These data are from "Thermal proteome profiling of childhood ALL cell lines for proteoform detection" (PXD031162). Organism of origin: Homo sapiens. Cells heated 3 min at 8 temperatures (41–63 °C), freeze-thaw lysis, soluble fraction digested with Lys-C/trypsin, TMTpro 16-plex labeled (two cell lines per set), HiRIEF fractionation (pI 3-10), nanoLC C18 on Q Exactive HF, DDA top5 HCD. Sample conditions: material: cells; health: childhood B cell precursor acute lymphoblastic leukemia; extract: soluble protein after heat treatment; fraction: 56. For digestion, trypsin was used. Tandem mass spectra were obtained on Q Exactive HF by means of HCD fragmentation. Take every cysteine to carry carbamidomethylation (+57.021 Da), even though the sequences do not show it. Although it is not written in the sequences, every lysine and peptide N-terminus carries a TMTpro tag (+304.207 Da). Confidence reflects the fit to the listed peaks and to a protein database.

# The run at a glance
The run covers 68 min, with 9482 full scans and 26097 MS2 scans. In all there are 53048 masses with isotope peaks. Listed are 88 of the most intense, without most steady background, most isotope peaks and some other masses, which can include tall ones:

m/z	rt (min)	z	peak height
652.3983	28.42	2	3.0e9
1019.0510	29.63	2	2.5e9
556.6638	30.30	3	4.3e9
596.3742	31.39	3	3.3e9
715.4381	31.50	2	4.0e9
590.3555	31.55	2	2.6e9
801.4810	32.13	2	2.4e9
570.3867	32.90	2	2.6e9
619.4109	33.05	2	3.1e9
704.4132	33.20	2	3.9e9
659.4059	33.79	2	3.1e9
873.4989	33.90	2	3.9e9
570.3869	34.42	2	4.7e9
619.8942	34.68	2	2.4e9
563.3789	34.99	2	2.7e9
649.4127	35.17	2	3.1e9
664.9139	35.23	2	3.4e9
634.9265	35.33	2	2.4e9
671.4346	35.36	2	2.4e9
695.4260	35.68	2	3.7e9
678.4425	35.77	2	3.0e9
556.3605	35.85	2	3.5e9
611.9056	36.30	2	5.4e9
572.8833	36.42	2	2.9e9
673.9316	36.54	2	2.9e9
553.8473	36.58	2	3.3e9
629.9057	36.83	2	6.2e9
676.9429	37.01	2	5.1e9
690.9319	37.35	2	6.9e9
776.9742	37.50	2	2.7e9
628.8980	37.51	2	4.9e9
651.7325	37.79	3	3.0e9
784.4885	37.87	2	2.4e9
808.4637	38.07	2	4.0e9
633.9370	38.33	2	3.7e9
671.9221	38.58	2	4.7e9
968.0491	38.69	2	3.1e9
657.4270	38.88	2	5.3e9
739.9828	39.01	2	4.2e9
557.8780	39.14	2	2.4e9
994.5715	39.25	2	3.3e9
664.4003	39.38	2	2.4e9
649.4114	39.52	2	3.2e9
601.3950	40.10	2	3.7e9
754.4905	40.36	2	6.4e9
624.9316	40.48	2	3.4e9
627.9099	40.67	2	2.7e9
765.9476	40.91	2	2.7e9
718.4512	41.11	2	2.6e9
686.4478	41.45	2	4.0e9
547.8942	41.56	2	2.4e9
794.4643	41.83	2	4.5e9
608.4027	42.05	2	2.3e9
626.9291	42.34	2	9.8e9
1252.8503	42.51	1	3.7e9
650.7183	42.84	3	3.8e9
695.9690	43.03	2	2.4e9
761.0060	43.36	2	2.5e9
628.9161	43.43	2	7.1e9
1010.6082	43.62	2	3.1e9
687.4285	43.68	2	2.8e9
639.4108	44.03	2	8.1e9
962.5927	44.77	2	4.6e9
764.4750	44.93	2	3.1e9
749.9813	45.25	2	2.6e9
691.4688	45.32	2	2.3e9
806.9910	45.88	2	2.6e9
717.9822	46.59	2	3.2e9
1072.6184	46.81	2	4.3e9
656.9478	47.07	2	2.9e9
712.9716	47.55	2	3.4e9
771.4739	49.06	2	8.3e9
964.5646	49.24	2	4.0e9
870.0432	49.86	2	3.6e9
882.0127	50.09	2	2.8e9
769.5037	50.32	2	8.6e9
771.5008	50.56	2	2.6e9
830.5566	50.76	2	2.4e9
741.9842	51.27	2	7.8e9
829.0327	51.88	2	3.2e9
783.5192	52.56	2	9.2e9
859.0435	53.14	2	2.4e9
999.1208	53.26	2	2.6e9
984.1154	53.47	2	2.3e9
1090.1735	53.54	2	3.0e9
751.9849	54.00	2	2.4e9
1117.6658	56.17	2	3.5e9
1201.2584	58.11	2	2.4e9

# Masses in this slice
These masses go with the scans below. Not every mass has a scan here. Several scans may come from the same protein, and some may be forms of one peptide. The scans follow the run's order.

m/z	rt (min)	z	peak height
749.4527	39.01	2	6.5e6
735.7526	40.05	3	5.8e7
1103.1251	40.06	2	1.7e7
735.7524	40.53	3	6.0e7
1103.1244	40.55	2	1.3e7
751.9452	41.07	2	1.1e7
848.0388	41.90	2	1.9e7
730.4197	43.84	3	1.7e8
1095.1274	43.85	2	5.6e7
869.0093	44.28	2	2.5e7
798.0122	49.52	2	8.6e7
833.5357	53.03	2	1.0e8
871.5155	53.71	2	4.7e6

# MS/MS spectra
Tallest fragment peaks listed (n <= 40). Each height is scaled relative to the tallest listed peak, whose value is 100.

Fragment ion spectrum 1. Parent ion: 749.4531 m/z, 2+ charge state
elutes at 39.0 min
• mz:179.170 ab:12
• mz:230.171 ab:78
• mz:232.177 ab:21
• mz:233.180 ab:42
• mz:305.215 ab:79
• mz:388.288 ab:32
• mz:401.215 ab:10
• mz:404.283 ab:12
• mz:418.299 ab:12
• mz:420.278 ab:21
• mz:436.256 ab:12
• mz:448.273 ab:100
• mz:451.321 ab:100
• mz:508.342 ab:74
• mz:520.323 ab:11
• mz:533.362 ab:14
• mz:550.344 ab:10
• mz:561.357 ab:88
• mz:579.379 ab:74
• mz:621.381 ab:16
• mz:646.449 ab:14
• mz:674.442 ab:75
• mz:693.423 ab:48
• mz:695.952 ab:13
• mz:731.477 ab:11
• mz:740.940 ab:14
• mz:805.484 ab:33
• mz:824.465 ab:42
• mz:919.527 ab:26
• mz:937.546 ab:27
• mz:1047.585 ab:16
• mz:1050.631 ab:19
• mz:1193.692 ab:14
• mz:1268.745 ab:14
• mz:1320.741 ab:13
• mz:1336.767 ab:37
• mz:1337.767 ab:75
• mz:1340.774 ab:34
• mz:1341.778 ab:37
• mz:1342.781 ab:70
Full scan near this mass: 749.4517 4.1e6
Fragment annotation: y1 +K 451.32, y2 +Q 579.38, y3 +N 693.42, y4 +M 824.47, y5 +L 937.55, y6 +L 1050.63, b1 +E[Methyl] 448.27, b2 +L 561.36, b3 +L 674.44, b4 +M 805.48, b5 +N 919.53, b6 +Q 1047.59, a1 420.28, a2 533.36, a3 646.45, p-NH3++ 740.94, cleaved tag 305.22
Potential peptides:
1. E[Methyl]LLMNQK (fairly high, 90%)

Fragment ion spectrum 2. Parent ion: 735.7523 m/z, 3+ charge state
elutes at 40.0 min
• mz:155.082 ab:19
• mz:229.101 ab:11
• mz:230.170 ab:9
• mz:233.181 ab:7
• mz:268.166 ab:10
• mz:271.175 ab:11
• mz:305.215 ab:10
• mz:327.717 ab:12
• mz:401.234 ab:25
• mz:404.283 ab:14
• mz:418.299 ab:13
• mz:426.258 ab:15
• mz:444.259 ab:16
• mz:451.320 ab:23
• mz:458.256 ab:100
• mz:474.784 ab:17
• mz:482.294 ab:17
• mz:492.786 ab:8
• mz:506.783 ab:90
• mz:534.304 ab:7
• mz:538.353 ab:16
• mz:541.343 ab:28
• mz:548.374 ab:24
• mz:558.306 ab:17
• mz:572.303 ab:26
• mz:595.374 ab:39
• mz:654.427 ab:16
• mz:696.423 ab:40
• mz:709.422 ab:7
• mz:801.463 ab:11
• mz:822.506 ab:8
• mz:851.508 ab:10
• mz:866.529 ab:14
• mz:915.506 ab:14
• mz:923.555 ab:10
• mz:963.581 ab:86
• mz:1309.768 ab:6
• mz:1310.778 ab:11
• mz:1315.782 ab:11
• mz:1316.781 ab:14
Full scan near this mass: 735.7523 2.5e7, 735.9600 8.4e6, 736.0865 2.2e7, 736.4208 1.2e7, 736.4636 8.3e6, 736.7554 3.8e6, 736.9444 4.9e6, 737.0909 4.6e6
Fragment annotation: y1 +K 451.32, y2 +S 538.35, y3 +G 595.37, y4 +T 696.42, y6 +GL 866.53, y7 +P 963.58, y7++ 482.29, b1 +V 404.28, b2 +H 541.34, b2++ 271.18, b3 +L 654.43, b3++ 327.72, b4 +M[Oxidation] 801.46, b4++ 401.23, b5 +N 915.51, b5++ 458.26, b6++ +P 506.78, b7++ +M 572.30, b5-CH4SO 851.51, internal PG 155.08, internal PM 229.10, internal PGL 268.17, cleaved tag 305.22
Potential peptides:
1. VHLM[Oxidation]NPMVPGLTGSK (high, 99%)

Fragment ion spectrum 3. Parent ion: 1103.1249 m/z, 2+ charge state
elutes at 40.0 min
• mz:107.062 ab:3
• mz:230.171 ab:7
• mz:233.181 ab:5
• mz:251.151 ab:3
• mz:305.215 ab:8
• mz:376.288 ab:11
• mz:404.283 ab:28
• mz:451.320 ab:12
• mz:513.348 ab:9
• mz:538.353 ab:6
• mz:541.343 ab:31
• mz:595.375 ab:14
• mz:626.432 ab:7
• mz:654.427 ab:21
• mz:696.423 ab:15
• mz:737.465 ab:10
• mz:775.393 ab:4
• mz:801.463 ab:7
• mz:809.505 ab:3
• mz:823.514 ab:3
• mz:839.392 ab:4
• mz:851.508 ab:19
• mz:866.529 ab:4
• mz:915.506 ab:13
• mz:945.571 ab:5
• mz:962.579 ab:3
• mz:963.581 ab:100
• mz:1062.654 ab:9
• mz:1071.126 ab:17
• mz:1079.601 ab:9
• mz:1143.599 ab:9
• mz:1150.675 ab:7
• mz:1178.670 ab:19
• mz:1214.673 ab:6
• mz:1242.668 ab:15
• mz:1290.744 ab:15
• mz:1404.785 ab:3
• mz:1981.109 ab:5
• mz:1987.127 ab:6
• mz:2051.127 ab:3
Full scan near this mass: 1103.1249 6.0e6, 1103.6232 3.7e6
Same neutral mass as scan 2, at another charge and at about the same time. The peaks in common include scan 2's b4, b5, y1, y2, y3, y4, y6 and y7.
Fragment annotation: y1 +K 451.32, y2 +S 538.35, y3 +G 595.38, y4 +T 696.42, y5 +L 809.51, y6 +G 866.53, y7 +P 963.58, y8 +V 1062.65, y10 +PM 1290.74, y11 +N 1404.79, b1 +V 404.28, b2 +H 541.34, b3 +L 654.43, b4 +M[Oxidation] 801.46, b5 +N 915.51, b7 +PM 1143.60, b8 +V 1242.67, y7-H2O 945.57, b4-CH4SO 737.47, b5-CH4SO 851.51, b7-CH4SO 1079.60, b8-CH4SO 1178.67, a1 376.29, a2 513.35, a3 626.43, a8 1214.67, p-CH4SO++ 1071.13, internal HL 251.15, cleaved tag 305.22
Potential peptides:
1. VHLM[Oxidation]NPMVPGLTGSK (high, 99%)

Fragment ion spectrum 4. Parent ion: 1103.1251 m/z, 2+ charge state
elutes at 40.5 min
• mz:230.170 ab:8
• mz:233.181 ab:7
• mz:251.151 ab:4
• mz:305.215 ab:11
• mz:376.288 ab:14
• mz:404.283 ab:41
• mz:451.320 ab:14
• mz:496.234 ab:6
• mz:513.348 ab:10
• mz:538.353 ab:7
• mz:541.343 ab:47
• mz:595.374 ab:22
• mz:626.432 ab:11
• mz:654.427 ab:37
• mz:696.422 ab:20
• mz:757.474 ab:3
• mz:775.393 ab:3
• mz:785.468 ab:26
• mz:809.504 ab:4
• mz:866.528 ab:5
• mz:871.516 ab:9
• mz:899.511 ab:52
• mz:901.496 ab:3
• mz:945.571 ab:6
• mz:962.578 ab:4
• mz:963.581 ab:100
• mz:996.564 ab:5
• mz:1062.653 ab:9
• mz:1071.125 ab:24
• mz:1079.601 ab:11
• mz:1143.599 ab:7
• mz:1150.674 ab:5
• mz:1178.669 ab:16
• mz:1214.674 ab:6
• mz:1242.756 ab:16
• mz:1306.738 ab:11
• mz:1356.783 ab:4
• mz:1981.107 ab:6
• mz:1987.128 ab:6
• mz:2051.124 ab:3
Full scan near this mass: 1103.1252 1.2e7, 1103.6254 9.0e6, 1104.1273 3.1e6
The same precursor as scan 3. A modification may sit on another residue here, which would move the fragments between the two sites. The peaks in common include scan 3's y1, y2, y3, y4, y5, y6, y7 and y8.
Fragment annotation: y1 +K 451.32, y2 +S 538.35, y3 +G 595.37, y4 +T 696.42, y5 +L 809.50, y6 +G 866.53, y7 +P 963.58, y8 +V 1062.65, y10 +PM[Oxidation] 1306.74, b1 +V 404.28, b2 +H 541.34, b3 +L 654.43, b4 +M 785.47, b5 +N 899.51, b6 +P 996.56, b7 +M[Oxidation] 1143.60, y7-H2O 945.57, y11-CH4SO 1356.78, b7-CH4SO 1079.60, b8-CH4SO 1178.67, a1 376.29, a2 513.35, a3 626.43, a4 757.47, a5 871.52, p-CH4SO++ 1071.13, internal HL 251.15, internal HLMN 496.23, cleaved tag 305.22
Potential peptides:
1. VHLMNPM[Oxidation]VPGLTGSK (high, 99%)

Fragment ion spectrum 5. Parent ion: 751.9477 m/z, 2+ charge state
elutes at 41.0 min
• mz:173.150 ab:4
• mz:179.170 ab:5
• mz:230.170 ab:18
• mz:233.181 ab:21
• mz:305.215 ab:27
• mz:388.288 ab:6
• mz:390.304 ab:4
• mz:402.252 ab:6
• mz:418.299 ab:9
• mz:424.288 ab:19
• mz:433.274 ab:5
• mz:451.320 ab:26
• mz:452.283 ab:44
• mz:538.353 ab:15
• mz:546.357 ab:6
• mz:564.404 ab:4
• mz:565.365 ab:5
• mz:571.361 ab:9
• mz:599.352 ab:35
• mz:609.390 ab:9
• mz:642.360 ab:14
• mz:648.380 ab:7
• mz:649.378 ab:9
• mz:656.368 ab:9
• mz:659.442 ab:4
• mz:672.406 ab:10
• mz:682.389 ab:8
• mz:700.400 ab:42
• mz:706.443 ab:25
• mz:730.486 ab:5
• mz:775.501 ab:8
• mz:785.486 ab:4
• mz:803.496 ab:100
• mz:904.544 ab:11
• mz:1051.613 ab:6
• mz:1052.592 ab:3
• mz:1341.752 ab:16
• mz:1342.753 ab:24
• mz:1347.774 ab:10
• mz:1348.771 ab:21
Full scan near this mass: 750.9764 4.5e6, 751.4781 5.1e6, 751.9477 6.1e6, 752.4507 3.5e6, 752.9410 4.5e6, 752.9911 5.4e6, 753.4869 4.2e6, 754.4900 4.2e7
Fragment annotation: y1 +K 451.32, y2 +S 538.35, y3 +A 609.39, y4 +P 706.44, y5 +P 803.50, y5++ 402.25, y6 +T 904.54, y7 +F 1051.61, b1 +F 452.28, b2 +F 599.35, b3 +T 700.40, y5-H2O 785.49, b3-H2O 682.39, a1 424.29, a2 571.36, a3 672.41, cleaved tag 305.22
Potential peptides:
1. FFTPPASK (high, 99%)

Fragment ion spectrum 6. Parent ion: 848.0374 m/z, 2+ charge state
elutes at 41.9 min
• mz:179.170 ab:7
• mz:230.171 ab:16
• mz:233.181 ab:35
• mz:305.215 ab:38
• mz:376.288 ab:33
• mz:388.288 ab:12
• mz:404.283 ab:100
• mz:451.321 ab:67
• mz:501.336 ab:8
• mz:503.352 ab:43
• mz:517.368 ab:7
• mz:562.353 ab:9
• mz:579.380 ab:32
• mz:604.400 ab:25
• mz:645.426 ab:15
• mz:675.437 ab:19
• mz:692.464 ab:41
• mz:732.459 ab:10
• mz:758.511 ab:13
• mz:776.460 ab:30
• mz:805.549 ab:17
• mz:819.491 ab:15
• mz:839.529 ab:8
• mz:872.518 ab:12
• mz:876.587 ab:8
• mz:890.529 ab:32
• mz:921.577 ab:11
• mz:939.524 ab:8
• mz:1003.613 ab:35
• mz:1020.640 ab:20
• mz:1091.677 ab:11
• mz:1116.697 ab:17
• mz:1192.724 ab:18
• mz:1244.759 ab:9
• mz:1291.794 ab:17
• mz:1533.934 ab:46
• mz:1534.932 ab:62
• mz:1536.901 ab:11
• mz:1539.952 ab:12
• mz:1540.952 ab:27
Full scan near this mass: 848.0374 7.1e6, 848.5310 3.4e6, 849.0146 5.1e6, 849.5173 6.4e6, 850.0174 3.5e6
Fragment annotation: y1 +K 451.32, y2 +Q 579.38, y3 +L 692.46, y4 +I 805.55, y5 +A 876.59, y7 +GS 1020.64, y8 +A 1091.68, y9 +T 1192.72, y10 +V 1291.79, b1 +V 404.28, b2 +V 503.35, b3 +T 604.40, b4 +A 675.44, b5 +G 732.46, b6 +S 819.49, b7 +A 890.53, b8 +I 1003.61, b9 +L 1116.70, b10 +Q 1244.76, y2-NH3 562.35, b7-H2O 872.52, a1 376.29, p-NH3++ 839.53, cleaved tag 305.22
Potential peptides:
1. VVTAGSAILQK (high, 99%)
Probable co-eluting peptide: VLQLYPNNK/2 at m/z 849.02, with b2 517.37, b3 645.43, b4 758.51, y4 776.46, b5 921.58, y5 939.52

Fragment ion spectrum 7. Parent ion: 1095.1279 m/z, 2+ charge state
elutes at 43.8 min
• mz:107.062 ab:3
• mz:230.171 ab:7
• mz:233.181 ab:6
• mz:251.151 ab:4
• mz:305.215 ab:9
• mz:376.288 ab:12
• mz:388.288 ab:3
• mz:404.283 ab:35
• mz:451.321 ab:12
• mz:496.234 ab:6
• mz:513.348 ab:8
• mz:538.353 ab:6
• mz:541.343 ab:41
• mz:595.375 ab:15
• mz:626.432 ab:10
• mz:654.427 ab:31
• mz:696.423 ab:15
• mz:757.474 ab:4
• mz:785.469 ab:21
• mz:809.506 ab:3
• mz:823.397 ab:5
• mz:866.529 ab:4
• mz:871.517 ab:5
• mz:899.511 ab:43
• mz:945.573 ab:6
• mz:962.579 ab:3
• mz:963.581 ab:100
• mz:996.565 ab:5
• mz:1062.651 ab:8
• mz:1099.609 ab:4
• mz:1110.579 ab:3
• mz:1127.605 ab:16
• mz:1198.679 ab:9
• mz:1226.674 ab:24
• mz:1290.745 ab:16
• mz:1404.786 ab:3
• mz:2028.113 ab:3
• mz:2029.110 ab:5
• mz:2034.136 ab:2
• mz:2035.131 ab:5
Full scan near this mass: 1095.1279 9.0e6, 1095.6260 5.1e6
Against scan 2, the neutral mass is about 15.99 Da lighter. Recurring here: that scan's b2, b3, y1, y2, y3, y4, y6 and y7. Moved by the same mass: that scan's b4 to 785.47, b5 to 899.51.
Fragment annotation: y1 +K 451.32, y2 +S 538.35, y3 +G 595.38, y4 +T 696.42, y5 +L 809.51, y6 +G 866.53, y7 +P 963.58, y8 +V 1062.65, y10 +PM 1290.75, y11 +N 1404.79, b1 +V 404.28, b2 +H 541.34, b3 +L 654.43, b4 +M 785.47, b5 +N 899.51, b6 +P 996.57, b7 +M 1127.61, b8 +V 1226.67, y7-H2O 945.57, b7-NH3 1110.58, a1 376.29, a2 513.35, a3 626.43, a4 757.47, a5 871.52, a7 1099.61, a8 1198.68, internal HL 251.15, internal HLMN 496.23, cleaved tag 305.22
Potential peptides:
1. VHLMNPMVPGLTGSK (high, 99%)

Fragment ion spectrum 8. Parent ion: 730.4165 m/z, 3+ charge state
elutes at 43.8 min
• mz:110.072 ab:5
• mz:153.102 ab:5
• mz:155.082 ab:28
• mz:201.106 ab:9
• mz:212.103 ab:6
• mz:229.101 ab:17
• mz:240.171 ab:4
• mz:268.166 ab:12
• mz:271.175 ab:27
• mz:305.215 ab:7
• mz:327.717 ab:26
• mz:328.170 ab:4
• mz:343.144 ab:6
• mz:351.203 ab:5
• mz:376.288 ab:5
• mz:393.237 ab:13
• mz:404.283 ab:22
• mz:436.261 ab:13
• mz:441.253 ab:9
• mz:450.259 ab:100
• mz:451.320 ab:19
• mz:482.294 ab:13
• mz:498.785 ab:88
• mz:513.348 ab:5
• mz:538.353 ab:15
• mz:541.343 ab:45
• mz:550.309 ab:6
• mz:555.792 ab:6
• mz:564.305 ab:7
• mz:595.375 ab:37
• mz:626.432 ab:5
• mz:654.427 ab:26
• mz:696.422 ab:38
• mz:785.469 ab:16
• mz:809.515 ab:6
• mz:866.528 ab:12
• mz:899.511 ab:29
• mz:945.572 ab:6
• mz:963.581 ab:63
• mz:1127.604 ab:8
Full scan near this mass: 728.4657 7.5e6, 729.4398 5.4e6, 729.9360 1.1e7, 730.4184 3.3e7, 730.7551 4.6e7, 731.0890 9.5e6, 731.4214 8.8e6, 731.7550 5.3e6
Same neutral mass as scan 7, in a different charge state and at about the same time. The peaks in common include that scan's b5, b7, y1, y2, y3, y4, y6 and y7.
Fragment annotation: y1 +K 451.32, y2 +S 538.35, y3 +G 595.38, y4 +T 696.42, y6 +GL 866.53, y7 +P 963.58, y7++ 482.29, y13+++ 550.31, b1 +V 404.28, b2 +H 541.34, b2++ 271.18, b3 +L 654.43, b3++ 327.72, b4 +M 785.47, b4++ 393.24, b5 +N 899.51, b5++ 450.26, b6++ +P 498.79, b7 +M 1127.60, b7++ 564.31, y7-H2O 945.57, b5-H2O++ 441.25, b7-NH3++ 555.79, a1 376.29, a2 513.35, a3 626.43, internal PG 155.08, internal PM-CO 201.11, internal NP 212.10, internal PM 229.10, internal PGL 268.17, internal PMV 328.17, internal MNP 343.14, H immonium 110.07, cleaved tag 305.22
Potential peptides:
1. VHLMNPMVPGLTGSK (fairly high, 90%)

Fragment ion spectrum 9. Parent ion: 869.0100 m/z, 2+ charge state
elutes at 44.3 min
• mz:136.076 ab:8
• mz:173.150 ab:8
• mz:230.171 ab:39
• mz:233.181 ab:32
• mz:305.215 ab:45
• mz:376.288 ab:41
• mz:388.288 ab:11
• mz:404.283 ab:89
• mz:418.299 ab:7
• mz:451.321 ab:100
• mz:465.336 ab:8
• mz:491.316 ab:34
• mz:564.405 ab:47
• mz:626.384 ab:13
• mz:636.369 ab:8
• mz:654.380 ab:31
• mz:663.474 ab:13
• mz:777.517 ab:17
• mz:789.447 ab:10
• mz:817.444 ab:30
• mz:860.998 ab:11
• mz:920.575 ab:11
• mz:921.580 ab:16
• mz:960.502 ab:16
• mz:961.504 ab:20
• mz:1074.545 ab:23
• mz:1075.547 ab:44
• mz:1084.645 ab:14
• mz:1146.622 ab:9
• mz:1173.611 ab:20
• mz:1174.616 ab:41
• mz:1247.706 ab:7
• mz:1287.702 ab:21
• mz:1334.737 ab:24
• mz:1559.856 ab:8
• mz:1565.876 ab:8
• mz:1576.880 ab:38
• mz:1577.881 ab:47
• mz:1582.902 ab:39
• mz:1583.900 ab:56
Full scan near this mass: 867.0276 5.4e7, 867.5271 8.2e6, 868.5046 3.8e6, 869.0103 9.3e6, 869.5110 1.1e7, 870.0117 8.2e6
Fragment annotation: y1 +K 451.32, y2 +I 564.41, y3 +V 663.47, y4 +N 777.52, y5 +E[Methyl] 920.58, b1 +V 404.28, b2 +S 491.32, b3 +Y 654.38, b4 +Y 817.44, b5 +E[Methyl] 960.50, b6 +N 1074.55, b7 +V 1173.61, b3-H2O 636.37, a1 376.29, a3 626.38, a4 789.45, Y immonium 136.08, cleaved tag 305.22
Potential peptides:
1. VSYYE[Methyl]NVIK (fairly high, 90%)

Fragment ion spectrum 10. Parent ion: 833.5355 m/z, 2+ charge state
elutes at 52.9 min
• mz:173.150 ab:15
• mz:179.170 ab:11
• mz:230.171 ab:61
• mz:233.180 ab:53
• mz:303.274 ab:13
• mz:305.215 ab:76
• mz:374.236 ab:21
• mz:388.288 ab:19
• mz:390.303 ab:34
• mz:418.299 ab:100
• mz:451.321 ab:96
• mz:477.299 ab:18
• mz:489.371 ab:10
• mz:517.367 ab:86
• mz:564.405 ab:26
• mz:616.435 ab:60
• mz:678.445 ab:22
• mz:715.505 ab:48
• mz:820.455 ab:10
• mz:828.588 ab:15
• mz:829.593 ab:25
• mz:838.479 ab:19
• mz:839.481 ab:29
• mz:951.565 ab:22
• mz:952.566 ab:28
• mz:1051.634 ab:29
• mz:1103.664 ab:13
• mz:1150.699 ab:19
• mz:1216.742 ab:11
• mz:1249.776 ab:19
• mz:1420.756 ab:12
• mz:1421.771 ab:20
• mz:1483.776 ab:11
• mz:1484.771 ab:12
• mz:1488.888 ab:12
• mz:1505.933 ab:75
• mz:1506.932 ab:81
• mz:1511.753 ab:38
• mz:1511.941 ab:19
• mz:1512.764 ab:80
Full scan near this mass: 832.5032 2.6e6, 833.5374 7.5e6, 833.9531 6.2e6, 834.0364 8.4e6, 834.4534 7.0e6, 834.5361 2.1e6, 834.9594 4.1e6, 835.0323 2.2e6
Fragment annotation: y1 +K 451.32, y2 +L 564.41, y3 +N 678.45, y4 +C 838.48, y5 +L 951.57, b1 +L 418.30, b2 +V 517.37, b3 +V 616.44, b4 +V 715.51, b5 +L 828.59, a1 390.30, a2 489.37, cleaved tag 305.22
Potential peptides:
1. LVVVLCNLK (high, 99%)

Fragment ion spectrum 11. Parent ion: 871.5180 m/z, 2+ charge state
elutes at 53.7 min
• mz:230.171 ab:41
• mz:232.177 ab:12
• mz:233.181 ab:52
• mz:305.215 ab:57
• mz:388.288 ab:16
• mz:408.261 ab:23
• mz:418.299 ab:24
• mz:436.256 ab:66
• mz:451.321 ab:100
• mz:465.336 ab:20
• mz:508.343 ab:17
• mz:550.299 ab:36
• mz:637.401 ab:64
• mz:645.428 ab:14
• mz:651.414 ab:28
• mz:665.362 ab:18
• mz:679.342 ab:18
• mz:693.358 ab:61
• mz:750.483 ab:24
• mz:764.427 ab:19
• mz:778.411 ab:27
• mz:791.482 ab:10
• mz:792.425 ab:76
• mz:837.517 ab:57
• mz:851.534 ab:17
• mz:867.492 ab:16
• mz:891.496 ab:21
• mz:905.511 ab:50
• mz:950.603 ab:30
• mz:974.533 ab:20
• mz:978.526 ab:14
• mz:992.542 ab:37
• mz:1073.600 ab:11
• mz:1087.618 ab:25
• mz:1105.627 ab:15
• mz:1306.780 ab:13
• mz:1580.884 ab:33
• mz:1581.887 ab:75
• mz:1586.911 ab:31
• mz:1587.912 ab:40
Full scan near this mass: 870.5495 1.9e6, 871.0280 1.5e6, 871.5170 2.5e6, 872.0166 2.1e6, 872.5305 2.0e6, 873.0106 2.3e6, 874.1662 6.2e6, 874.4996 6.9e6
Fragment annotation: y1 +K 451.32, y2 +W 637.40, y3 +L 750.48, y4 +S 837.52, y5 +I 950.60, y8 +NE[Methyl]V 1306.78, b1 +M 436.26, b2 +N 550.30, b3 +E[Methyl] 693.36, b4 +V 792.43, b5 +I 905.51, b6 +S 992.54, b7 +L 1105.63, b6-H2O 974.53, b7-H2O 1087.62, a1 408.26, a3 665.36, a4 764.43, cleaved tag 305.22
Potential peptides:
1. MNE[Methyl]VISLWK (fairly high, 90%)

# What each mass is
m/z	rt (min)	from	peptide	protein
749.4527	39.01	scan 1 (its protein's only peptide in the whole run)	E[Methyl]LLMNQK	FAM107B (rests on one peptide)
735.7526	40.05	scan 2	VHLM[Oxidation]NPMVPGLTGSK	YARS1
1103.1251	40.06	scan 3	VHLM[Oxidation]NPMVPGLTGSK	YARS1
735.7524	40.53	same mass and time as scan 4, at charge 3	VHLMNPM[Oxidation]VPGLTGSK	YARS1
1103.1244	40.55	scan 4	VHLMNPM[Oxidation]VPGLTGSK	YARS1
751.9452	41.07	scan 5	FFTPPASK	VIRMA
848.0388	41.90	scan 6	VVTAGSAILQK	VIRMA
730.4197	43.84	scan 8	VHLMNPMVPGLTGSK	YARS1
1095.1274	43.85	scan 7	VHLMNPMVPGLTGSK	YARS1
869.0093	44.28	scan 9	VSYYE[Methyl]NVIK	YARS1
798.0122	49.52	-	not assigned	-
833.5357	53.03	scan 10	LVVVLCNLK	YARS1
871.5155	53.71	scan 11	MNE[Methyl]VISLWK	SPTAN1

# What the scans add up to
- Scans 2, 3, 4, 7, 8, 9 and 10: 3 peptides of Tyrosine--tRNA ligase, cytoplasmic (YARS1, P54577). These scans cover residues 94-102, 208-222 and 419-427 of its 528 residues.
- Scans 5 and 6: 2 peptides of Protein virilizer homolog (VIRMA, Q69YN4). These scans cover residues 546-556 and 1706-1713 of its 1812 residues.